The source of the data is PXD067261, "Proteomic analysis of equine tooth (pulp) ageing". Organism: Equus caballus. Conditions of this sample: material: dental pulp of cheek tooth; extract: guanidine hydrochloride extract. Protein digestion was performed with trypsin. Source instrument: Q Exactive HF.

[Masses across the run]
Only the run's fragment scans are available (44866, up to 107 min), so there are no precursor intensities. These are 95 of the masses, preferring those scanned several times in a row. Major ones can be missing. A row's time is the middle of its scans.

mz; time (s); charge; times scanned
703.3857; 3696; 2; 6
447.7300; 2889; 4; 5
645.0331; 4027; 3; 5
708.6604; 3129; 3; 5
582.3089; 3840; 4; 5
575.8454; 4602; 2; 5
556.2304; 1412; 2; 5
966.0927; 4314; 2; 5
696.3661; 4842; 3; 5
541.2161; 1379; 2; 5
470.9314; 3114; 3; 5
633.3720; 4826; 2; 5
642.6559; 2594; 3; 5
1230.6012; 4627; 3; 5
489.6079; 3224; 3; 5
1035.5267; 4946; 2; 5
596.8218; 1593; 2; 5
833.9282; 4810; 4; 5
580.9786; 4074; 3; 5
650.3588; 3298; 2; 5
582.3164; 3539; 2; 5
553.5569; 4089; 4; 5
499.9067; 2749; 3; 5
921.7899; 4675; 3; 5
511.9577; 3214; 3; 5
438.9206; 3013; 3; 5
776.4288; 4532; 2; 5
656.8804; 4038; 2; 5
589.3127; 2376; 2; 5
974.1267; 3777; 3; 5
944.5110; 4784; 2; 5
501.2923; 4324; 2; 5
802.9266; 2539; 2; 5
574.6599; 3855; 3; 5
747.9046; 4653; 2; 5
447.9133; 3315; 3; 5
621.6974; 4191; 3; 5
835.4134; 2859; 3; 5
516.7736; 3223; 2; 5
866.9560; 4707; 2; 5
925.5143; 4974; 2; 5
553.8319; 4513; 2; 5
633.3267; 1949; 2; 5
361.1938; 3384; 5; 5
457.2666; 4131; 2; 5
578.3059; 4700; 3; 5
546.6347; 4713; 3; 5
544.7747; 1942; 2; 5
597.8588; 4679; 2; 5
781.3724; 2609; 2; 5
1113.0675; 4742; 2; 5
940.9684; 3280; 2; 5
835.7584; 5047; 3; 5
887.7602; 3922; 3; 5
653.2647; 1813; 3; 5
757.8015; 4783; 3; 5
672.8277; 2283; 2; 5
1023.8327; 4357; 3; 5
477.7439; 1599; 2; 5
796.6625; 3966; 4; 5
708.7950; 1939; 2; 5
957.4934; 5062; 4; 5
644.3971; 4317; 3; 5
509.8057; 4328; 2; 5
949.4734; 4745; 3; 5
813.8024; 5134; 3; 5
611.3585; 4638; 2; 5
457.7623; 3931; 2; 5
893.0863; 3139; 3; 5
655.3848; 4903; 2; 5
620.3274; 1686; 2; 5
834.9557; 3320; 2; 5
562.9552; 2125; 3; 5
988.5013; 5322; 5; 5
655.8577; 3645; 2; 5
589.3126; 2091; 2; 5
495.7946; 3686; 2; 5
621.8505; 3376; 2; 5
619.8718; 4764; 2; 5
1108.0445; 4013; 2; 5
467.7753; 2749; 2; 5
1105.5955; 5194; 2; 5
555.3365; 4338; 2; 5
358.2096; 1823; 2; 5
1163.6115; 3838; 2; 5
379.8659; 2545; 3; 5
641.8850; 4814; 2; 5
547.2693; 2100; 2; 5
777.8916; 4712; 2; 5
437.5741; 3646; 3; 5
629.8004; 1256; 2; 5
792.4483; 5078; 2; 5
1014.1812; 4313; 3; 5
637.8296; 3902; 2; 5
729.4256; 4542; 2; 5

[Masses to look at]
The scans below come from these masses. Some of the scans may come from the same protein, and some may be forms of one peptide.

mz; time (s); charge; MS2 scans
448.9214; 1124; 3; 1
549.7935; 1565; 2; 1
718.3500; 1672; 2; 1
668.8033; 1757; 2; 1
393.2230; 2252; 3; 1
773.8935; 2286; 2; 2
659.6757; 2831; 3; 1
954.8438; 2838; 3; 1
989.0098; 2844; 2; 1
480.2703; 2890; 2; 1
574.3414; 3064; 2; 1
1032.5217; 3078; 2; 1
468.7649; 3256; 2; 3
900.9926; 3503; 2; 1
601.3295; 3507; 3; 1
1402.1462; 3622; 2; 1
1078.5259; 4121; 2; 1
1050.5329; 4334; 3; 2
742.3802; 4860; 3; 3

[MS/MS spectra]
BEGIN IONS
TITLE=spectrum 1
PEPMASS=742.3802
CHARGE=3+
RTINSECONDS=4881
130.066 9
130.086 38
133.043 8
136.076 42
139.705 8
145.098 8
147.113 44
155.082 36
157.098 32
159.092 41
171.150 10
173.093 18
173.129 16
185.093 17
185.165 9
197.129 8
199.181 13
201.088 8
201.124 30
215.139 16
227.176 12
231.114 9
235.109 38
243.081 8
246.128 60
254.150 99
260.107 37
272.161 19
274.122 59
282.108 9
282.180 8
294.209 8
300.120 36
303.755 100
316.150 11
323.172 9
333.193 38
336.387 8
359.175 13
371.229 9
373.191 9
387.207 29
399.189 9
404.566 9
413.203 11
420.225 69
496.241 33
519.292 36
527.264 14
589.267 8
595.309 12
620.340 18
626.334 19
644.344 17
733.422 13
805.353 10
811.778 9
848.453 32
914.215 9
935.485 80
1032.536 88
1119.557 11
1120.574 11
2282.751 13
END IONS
Proposed peptide: ATVVC(+57.02)LISDFSPSDLTVSWK (0.99)
Explained peaks: 130.086 [y1-NH3+] | 133.043 [imm(C(cam))] | 145.098 [a2+] | 147.113 [y1+] | 155.082 [b2-H2O+] | 157.098 [internal SP-CO] | 159.092 [imm(W)] | 173.093 [b2+] | 173.129 [internal TV-CO] | 185.093 [internal SP] | 197.129 [internal LT-H2O] | 199.181 [internal LI-CO] | 201.124 [internal TV] | 215.139 [internal LT] | 227.176 [internal LI] | 235.109 [internal FS] | 246.128 [internal C(+57.02)L-CO] | 254.150 [b3-H2O+] | 260.107 [internal VC(+57.02)] | 272.161 [b3+] | 274.122 [internal C(+57.02)L] | 282.108 [internal PSD-H2O] | 300.120 [internal PSD] | 316.150 [internal ISD] | 333.193 [y2+] | 359.175 [internal VVC(+57.02)] | 371.229 [b4+] | 373.191 [internal VC(+57.02)L] | 387.207 [internal C(+57.02)LI] | 413.203 [internal PSDL] | 420.225 [y3+] | 519.292 [y4+] | 620.340 [y5+] | 626.334 [b6-H2O+] | 644.344 [b6+] | 733.422 [y6+] | 848.453 [y7+] | 935.485 [y8+] | 1032.536 [y9+]

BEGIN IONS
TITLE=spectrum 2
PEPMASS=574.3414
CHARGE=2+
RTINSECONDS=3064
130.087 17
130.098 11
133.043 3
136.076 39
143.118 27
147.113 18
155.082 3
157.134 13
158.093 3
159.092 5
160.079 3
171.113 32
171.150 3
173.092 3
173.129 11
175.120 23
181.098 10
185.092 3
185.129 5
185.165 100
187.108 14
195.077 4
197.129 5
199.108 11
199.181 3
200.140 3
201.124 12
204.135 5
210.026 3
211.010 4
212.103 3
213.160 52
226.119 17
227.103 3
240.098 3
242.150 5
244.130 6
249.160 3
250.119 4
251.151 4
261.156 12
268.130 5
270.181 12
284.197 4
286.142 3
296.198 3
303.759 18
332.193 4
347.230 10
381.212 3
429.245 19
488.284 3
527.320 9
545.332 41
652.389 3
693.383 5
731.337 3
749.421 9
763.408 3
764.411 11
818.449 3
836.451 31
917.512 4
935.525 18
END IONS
Proposed peptide: VLVSGFPTSLK (0.99)
Explained peaks: 130.087 [y1-NH3+] | 147.113 [y1+] | 171.113 [internal PT-CO] | 173.129 [internal SL-CO] | 181.098 [internal PT-H2O] | 185.165 [a2+] | 187.108 [internal VS] | 199.108 [internal PT] | 201.124 [internal SL] | 213.160 [b2+] | 226.119 [internal VSG-H2O] | 244.130 [internal VSG] | 268.130 [internal PTS-H2O] | 286.142 [internal PTS] | 347.230 [y3+] | 527.320 [y5-H2O+] | 545.332 [y5+] | 749.421 [y7+] | 818.449 [y8-H2O+] | 836.451 [y8+] | 917.512 [y9-H2O+] | 935.525 [y9+]

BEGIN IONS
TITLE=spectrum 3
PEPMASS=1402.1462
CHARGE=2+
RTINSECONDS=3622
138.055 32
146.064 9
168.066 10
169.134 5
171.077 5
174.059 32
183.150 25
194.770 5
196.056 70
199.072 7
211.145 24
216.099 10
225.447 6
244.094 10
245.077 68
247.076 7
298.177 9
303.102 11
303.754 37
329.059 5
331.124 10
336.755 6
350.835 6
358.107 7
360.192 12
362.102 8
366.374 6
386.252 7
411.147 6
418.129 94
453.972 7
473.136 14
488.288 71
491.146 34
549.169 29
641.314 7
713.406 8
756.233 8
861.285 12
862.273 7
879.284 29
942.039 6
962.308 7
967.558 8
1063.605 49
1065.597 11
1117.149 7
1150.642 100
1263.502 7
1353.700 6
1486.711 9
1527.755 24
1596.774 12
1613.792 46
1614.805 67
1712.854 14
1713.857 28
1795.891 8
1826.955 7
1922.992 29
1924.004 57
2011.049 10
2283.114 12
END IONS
Proposed peptide: unassigned

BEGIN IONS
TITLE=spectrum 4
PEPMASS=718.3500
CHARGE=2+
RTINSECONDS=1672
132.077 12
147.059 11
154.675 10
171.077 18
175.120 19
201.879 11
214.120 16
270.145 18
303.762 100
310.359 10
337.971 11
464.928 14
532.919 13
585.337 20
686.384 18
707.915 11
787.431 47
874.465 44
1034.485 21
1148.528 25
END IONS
Proposed peptide: STVNC(+57.02)STTPIAER (0.99)
Explained peaks: 171.077 [b2-H2O+] | 175.120 [y1+] | 214.120 [internal VN] | 270.145 [b3-H2O+] | 585.337 [y5+] | 686.384 [y6+] | 787.431 [y7+] | 874.465 [y8+] | 1148.528 [y10+]

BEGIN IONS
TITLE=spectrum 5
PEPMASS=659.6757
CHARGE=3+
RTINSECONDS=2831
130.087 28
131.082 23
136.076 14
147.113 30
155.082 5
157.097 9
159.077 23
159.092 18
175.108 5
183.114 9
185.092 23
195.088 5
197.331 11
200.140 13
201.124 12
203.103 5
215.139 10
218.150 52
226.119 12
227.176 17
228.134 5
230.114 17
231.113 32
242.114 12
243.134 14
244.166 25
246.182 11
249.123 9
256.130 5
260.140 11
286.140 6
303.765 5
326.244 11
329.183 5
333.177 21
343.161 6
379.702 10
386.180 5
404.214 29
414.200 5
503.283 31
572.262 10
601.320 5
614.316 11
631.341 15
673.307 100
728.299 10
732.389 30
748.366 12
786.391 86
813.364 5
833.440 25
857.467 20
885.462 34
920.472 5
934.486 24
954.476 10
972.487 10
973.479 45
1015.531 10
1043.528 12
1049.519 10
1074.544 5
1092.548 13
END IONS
Proposed peptide: TWRNDLVSATTTQVADAK (0.99)
Explained peaks: 130.087 [y1-NH3+] | 131.082 [internal SA-CO] | 147.113 [y1+] | 159.077 [internal SA] | 159.092 [imm(W)] | 175.108 [internal TT-CO] | 185.092 [internal TT-H2O] | 200.140 [y2-H2O+] | 201.124 [y2-NH3+] | 203.103 [internal TT] | 218.150 [y2+] | 228.134 [internal QV] | 230.114 [internal TQ] | 260.140 [a2+] | 286.140 [internal VAD] | 329.183 [internal TQV] | 333.177 [y3+] | 343.161 [internal NDL] | 386.180 [internal RND] | 404.214 [y4+] | 414.200 [internal QVAD] | 503.283 [y5+] | 572.262 [internal WRND] | 614.316 [y6-NH3+] | 631.341 [y6+] | 673.307 [b5+] | 732.389 [y7+] | 786.391 [b6+] | 833.440 [y8+] | 857.467 [a7+] | 885.462 [b7+] | 934.486 [y9+] | 954.476 [b8-H2O+] | 972.487 [b8+] | 1015.531 [a9+] | 1043.528 [b9+] | 1074.544 [y11-H2O+] | 1092.548 [y11+]

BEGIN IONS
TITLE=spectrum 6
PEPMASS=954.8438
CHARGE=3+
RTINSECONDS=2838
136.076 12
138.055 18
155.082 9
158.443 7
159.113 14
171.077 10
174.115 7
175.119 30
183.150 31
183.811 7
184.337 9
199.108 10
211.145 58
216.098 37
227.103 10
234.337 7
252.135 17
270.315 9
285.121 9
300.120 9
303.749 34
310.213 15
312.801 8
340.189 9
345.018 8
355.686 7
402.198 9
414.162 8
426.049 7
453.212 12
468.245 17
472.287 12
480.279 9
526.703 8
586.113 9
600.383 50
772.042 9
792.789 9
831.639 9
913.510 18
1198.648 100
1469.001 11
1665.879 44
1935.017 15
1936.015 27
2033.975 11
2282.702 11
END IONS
Proposed peptide: SVNTSEPIVPTAPELQPSTPTDKPVTR isolated at M+1 (0.90)
Explained peaks: 159.113 [a2+] | 175.119 [y1+] | 310.213 [internal PIV] | 340.189 [internal EPI] | 402.198 [b4+] | 468.245 [internal PELQ] | 472.287 [y4+] | 600.383 [y5+] | 913.510 [y8+] | 1198.648 [y11+] | 1665.879 [y15+] | 1935.017 [y18+] | 1936.015 [y18+ 13C]

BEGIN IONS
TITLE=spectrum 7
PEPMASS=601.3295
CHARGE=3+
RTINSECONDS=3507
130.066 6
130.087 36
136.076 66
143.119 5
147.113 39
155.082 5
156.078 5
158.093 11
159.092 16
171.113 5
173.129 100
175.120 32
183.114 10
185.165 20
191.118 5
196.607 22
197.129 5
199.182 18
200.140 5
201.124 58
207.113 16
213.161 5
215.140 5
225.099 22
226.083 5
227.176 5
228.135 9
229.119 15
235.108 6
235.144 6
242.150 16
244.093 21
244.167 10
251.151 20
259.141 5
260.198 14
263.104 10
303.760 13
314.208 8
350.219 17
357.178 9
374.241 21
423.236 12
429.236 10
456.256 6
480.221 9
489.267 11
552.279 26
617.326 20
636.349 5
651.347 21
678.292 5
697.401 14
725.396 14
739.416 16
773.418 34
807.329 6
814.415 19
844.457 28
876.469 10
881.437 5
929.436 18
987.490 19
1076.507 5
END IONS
Proposed peptide: TVLDLQSSIAGVNENLK isolated at M+1 (0.95)
Explained peaks: 130.087 [y1-NH3+] | 147.113 [y1+] | 173.129 [a2+] | 183.114 [b2-H2O+] | 201.124 [b2+] | 228.135 [internal AGV] | 242.150 [internal IAG] | 260.198 [y2+] | 314.208 [b3+] | 357.178 [internal DLQ] | 374.241 [y3+] | 429.236 [b4+] | 617.326 [y5+] | 773.418 [y7+]

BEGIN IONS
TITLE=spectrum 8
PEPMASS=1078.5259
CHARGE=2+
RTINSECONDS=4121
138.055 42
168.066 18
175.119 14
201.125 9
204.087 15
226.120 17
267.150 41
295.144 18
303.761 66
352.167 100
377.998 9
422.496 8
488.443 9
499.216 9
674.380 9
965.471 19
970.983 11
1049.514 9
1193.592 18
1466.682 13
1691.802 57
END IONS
Proposed peptide: FFGLPQTGDLDQSTIETMR (0.90)
Explained peaks: 175.119 [y1+] | 226.120 [internal PQ] | 267.150 [a2+] | 295.144 [b2+] | 352.167 [b3+] | 499.216 [internal PQTGD] | 965.471 [y8+] | 1193.592 [y10+] | 1466.682 [y13+] | 1691.802 [y15+]

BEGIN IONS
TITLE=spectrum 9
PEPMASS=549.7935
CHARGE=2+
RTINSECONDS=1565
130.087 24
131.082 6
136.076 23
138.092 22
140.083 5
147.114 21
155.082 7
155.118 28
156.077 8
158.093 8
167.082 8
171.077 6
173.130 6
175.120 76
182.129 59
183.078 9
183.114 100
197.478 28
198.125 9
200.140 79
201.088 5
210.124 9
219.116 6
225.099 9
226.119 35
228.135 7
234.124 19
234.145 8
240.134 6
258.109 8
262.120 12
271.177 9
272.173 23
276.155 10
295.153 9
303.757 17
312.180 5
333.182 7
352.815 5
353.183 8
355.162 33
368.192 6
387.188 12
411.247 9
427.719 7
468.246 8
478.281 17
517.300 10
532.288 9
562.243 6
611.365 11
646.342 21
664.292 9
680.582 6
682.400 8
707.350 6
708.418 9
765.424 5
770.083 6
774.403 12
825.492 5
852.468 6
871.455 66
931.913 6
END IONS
Proposed peptide: QVPQELQEK (0.99)
Explained peaks: 130.087 [y1-NH3+] | 147.114 [y1+] | 200.140 [a2+] | 210.124 [b2-H2O+] | 228.135 [b2+] | 276.155 [y2+] | 355.162 [internal PQE] | 387.188 [y3-NH3+] | 427.719 [y7-NH3++] | 468.246 [internal PQEL] | 517.300 [y4+] | 646.342 [y5+] | 774.403 [y6+] | 871.455 [y7+]

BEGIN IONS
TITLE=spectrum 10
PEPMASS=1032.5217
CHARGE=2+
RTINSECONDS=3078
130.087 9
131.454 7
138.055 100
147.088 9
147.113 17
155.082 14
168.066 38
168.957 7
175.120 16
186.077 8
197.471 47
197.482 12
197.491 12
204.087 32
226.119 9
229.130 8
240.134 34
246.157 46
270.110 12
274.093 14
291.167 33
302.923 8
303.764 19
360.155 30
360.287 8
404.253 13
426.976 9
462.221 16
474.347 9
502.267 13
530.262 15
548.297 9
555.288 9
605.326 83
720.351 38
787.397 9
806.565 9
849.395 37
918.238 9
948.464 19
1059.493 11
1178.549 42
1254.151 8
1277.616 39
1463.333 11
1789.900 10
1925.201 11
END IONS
Proposed peptide: EKGPDFLVTEVEN(+0.98)GGSLGSK (0.90)
Explained peaks: 130.087 [y1-NH3+] | 147.113 [y1+] | 155.082 [internal GP] | 240.134 [b2-H2O+] | 270.110 [internal GPD] | 291.167 [y3+] | 360.155 [internal PDF] | 404.253 [y4+] | 548.297 [y6+] | 605.326 [y7+] | 720.351 [y8+] | 787.397 [b7+] | 849.395 [y9+] | 948.464 [y10+] | 1059.493 [y11-H2O+] | 1178.549 [y12+] | 1277.616 [y13+]

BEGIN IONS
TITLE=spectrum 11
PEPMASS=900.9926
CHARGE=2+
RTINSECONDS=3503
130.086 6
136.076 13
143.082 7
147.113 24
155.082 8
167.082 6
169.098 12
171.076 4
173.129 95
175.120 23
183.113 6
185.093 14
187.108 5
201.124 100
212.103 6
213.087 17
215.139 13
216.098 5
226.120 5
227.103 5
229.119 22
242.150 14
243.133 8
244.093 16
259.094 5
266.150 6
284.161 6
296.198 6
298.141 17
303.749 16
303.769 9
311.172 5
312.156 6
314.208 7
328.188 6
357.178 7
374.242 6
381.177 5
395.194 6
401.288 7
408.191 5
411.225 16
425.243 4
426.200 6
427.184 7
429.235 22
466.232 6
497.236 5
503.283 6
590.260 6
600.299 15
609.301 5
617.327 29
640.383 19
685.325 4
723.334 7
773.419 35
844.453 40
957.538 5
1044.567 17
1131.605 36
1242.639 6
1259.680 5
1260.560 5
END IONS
Proposed peptide: TVLDLQSSIAGVNENLK (0.99)
Explained peaks: 130.086 [y1-NH3+] | 147.113 [y1+] | 173.129 [a2+] | 183.113 [b2-H2O+] | 201.124 [b2+] | 216.098 [internal QS] | 229.119 [internal LD] | 242.150 [internal LQ] | 244.093 [internal NE] | 296.198 [b3-H2O+] | 314.208 [b3+] | 328.188 [internal VLD] | 357.178 [internal DLQ] | 374.242 [y3+] | 411.225 [b4-H2O+] | 429.235 [b4+] | 503.283 [y4+] | 600.299 [y5-NH3+] | 617.327 [y5+] | 773.419 [y7+] | 1044.567 [y10+] | 1131.605 [y11+] | 1242.639 [y12-NH3+]

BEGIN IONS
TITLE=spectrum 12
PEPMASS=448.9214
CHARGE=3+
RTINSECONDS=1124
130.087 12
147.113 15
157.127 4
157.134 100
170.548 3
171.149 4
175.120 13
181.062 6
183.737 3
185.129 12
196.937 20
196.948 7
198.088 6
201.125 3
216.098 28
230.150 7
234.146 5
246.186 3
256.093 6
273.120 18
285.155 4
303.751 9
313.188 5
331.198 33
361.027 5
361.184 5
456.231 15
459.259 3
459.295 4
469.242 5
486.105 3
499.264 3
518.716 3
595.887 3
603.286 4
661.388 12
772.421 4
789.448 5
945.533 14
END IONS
Proposed peptide: AISQGVQTTKPSK (0.99)
Explained peaks: 130.087 [y1-NH3+] | 147.113 [y1+] | 157.134 [a2+] | 185.129 [b2+] | 198.088 [internal SQ-H2O] | 201.125 [internal IS] | 216.098 [internal SQ] | 230.150 [y4++] | 234.146 [y2+] | 273.120 [internal SQG] | 285.155 [internal QGV] | 313.188 [y3-H2O+] | 331.198 [y3+] | 459.259 [internal QTTK] | 459.295 [y4+] | 661.388 [y6+] | 772.421 [y7-NH3+] | 789.448 [y7+] | 945.533 [y9+]

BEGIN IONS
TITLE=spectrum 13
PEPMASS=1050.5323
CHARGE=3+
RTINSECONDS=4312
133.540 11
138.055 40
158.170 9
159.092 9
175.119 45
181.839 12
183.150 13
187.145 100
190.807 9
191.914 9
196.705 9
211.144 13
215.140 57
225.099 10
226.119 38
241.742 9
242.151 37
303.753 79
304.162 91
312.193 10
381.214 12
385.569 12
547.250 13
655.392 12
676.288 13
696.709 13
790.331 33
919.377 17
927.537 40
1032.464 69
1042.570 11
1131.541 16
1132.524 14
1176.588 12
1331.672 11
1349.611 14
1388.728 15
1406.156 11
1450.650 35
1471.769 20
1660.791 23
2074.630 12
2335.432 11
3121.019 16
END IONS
Proposed peptide: TILQMSLDHHIVTPLTSMVIENEAGDER (0.99)
Explained peaks: 175.119 [y1+] | 183.150 [internal PL-CO] | 187.145 [a2+] | 211.144 [internal PL] | 215.140 [b2+] | 242.151 [internal LQ] | 304.162 [y2+] | 312.193 [internal TPL] | 547.250 [y5+] | 676.288 [y6+] | 790.331 [y7+] | 919.377 [y8+] | 1032.464 [y9+] | 1131.541 [y10+] | 1176.588 [b10+] | 1349.611 [y12+] | 1388.728 [b12+] | 1450.650 [y13+] | 1471.769 [b13-H2O+] | 1660.791 [y15+]

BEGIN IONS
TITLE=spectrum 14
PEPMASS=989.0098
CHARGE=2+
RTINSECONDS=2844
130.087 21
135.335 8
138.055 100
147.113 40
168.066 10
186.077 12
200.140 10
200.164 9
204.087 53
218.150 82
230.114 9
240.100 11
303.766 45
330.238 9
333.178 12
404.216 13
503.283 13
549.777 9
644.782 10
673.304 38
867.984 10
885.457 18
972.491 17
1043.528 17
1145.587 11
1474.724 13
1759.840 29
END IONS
Same neutral mass as scan 5, at another charge and at about the same time. Recurring here: that scan's b7+, b8+, b9+, y1+, y2+, y3+, y4+ and y5+.
Proposed peptide: TWRNDLVSATTTQVADAK (0.99)
Explained peaks: 130.087 [y1-NH3+] | 147.113 [y1+] | 200.140 [y2-H2O+] | 218.150 [y2+] | 230.114 [internal TQ] | 333.178 [y3+] | 404.216 [y4+] | 503.283 [y5+] | 673.304 [b5+] | 885.457 [b7+] | 972.491 [b8+] | 1043.528 [b9+] | 1474.724 [b13+] | 1759.840 [b16+]

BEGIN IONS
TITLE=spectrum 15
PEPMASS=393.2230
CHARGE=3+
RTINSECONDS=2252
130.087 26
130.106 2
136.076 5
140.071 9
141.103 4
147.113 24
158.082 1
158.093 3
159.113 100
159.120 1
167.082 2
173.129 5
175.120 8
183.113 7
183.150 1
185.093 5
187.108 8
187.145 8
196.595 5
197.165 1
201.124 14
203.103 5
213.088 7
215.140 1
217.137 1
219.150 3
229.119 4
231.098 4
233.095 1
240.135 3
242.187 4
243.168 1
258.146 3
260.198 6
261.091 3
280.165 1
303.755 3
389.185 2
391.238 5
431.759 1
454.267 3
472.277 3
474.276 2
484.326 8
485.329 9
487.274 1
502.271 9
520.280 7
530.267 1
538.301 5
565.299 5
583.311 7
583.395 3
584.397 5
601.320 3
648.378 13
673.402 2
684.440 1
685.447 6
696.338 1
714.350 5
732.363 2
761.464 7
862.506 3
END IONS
Proposed peptide: SVETLKEMIK (0.99)
Explained peaks: 130.087 [y1-NH3+] | 147.113 [y1+] | 159.113 [a2+] | 187.108 [b2+] | 187.145 [internal TL-CO] | 201.124 [internal VE-CO] | 203.103 [internal ET-CO] | 213.088 [internal ET-H2O] | 215.140 [internal TL] | 229.119 [internal VE] | 231.098 [internal ET] | 233.095 [internal EM-CO] | 240.135 [internal KE-H2O] | 242.187 [y2-H2O+] | 243.168 [y2-NH3+] | 258.146 [internal KE] | 260.198 [y2+] | 261.091 [internal EM] | 389.185 [internal KEM] | 391.238 [y3+] | 431.759 [y7++] | 472.277 [internal ETLK] | 487.274 [y8-H2O++] | 502.271 [y4-H2O+] | 520.280 [y4+] | 648.378 [y5+] | 761.464 [y6+] | 862.506 [y7+]

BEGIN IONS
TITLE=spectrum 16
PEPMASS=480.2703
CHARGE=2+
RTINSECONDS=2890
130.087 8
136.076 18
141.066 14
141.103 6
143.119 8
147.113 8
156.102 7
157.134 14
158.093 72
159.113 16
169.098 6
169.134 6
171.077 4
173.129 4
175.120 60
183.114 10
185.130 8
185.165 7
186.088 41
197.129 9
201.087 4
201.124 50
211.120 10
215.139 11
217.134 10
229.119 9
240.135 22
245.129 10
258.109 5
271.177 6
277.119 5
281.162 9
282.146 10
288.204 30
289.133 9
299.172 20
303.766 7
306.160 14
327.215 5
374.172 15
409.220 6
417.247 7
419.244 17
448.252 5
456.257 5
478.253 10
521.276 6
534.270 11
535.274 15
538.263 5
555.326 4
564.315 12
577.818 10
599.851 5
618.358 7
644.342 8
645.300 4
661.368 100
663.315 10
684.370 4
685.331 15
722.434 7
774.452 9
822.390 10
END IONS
Proposed peptide: NAIPFELR (0.99)
Explained peaks: 157.134 [internal AI-CO] | 158.093 [a2+] | 175.120 [y1+] | 185.130 [internal AI] | 186.088 [b2+] | 217.134 [internal PF-CO] | 245.129 [internal PF] | 271.177 [a3+] | 277.119 [internal FE] | 281.162 [b3-H2O+] | 282.146 [b3-NH3+] | 288.204 [y2+] | 299.172 [b3+] | 374.172 [internal PFE] | 417.247 [y3+] | 564.315 [y4+] | 644.342 [y5-NH3+] | 661.368 [y5+] | 774.452 [y6+]
Probably co-isolated: ARVEVERDNLAEDIMR, charge 4, m/z 479.75; its peaks: 306.160 [y2+] | 327.215 [b3+] | 419.244 [y3+] | 456.257 [b4+] | 534.270 [y4+] | 555.326 [b5+] | 663.315 [y5+] | 684.370 [b6+]

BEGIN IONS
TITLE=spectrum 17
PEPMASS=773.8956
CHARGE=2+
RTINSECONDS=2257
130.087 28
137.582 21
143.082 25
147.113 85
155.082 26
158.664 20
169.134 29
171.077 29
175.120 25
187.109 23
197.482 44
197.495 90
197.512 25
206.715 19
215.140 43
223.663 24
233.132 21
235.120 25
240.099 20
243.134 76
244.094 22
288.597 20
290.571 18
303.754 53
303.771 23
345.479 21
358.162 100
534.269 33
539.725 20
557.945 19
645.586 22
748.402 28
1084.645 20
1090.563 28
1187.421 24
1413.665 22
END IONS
Proposed peptide: LEDVDQVTLHSYK (0.99)
Explained peaks: 130.087 [y1-NH3+] | 147.113 [y1+] | 215.140 [a2+] | 243.134 [b2+] | 358.162 [b3+] | 534.269 [y4+] | 748.402 [y6+] | 1090.563 [y9+]

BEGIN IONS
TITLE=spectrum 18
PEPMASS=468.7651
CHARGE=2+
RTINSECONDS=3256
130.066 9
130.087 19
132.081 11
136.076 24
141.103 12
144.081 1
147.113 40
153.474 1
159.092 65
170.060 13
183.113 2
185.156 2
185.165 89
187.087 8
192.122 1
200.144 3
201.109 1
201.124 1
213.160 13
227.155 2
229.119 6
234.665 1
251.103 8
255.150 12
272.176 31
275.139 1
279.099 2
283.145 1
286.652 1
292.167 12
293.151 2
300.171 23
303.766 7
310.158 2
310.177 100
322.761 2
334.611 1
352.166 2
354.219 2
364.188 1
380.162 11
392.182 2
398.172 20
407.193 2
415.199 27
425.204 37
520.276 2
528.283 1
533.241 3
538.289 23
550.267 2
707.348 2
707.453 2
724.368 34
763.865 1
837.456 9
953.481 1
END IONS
Proposed peptide: VLWLDYK (0.99)
Explained peaks: 130.087 [y1-NH3+] | 136.076 [imm(Y)] | 147.113 [y1+] | 159.092 [imm(W)] | 185.165 [a2+] | 201.124 [internal LD-CO] | 213.160 [b2+] | 229.119 [internal LD] | 251.103 [internal DY-CO] | 272.176 [internal LW-CO] | 279.099 [internal DY] | 292.167 [y2-H2O+] | 293.151 [y2-NH3+] | 300.171 [internal LW] | 310.177 [y2+] | 392.182 [internal LDY] | 407.193 [y3-H2O+] | 415.199 [internal WLD] | 425.204 [y3+] | 520.276 [y4-H2O+] | 528.283 [internal LWLD] | 538.289 [y4+] | 707.348 [y5-NH3+] | 724.368 [y5+] | 837.456 [y6+]

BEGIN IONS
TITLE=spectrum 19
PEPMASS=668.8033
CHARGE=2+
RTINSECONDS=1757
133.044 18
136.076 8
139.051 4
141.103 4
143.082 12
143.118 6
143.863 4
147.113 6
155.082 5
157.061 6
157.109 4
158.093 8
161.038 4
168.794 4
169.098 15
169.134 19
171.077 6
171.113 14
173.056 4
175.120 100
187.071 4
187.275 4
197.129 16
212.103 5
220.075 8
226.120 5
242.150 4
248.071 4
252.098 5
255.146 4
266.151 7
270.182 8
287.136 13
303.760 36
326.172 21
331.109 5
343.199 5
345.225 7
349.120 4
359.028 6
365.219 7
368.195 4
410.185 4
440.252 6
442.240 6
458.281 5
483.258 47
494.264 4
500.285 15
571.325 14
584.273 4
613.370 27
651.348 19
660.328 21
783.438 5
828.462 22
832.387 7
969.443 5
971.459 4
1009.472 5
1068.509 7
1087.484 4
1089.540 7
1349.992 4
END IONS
Proposed peptide: C(+57.02)STC(+57.02)SQPILDR (0.95)
Explained peaks: 133.044 [a1+] | 157.109 [y1-H2O+] | 158.093 [y1-NH3+] | 175.120 [y1+] | 220.075 [a2+] | 248.071 [b2+] | 331.109 [b3-H2O+] | 349.120 [b3+] | 613.370 [y5+] | 828.462 [y7+] | 971.459 [y8-NH3+] | 1089.540 [y9+]

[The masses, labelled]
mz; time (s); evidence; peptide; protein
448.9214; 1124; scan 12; AISQGVQTTKPSK; IGL
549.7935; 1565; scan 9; QVPQELQEK; EMILIN2
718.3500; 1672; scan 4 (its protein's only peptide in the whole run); STVNC(+57.02)STTPIAER; NUP88 (rests on one peptide)
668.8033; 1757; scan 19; C(+57.02)STC(+57.02)SQPILDR; TRIP6
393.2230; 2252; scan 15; SVETLKEMIK; PKM
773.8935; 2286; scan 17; LEDVDQVTLHSYK; ITIH2
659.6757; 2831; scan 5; TWRNDLVSATTTQVADAK; ITIH2
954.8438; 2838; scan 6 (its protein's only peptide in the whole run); SVNTSEPIVPTAPELQPSTPTDKPVTR isolated at M+1; MDC1 (rests on one peptide)
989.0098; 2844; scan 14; TWRNDLVSATTTQVADAK; ITIH2
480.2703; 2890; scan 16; NAIPFELR; glutathione transferase (A0A5F5PNV1)
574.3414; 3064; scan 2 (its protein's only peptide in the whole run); VLVSGFPTSLK; IFI35 (rests on one peptide)
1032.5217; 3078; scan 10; EKGPDFLVTEVEN(+0.98)GGSLGSK; PKM
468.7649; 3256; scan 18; VLWLDYK; PKM
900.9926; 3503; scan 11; TVLDLQSSIAGVNENLK; EMILIN2
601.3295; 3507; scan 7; TVLDLQSSIAGVNENLK isolated at M+1; EMILIN2
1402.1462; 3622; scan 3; no label; -
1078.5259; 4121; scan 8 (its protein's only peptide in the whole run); FFGLPQTGDLDQSTIETMR; MMP2 (rests on one peptide)
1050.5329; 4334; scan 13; TILQMSLDHHIVTPLTSMVIENEAGDER; ITIH2
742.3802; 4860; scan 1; ATVVC(+57.02)LISDFSPSDLTVSWK; IGL

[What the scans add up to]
- Scans 1 and 12: 2 peptides of Immmunoglobulin lambda light chain variable region (IGL, A0A0A1E6F3). These scans cover residues 154-173 and 178-190 of its 225 residues.
- Scans 5, 13, 14 and 17: 3 peptides of Inter-alpha-trypsin inhibitor heavy chain 2 (ITIH2, F7DAF6). These scans cover residues 64-76, 357-374 and 611-638 of its 946 residues.
- Scans 7, 9 and 11: 2 peptides of EMILIN-2 (EMILIN2, A0A9L0TJ16). These scans cover residues 184-192 and 207-223 of its 1094 residues.
- Scans 10, 15 and 18: 3 peptides of Pyruvate kinase (PKM, A0A3Q2I196). These scans cover residues 123-132, 222-228 and 253-272 of its 597 residues.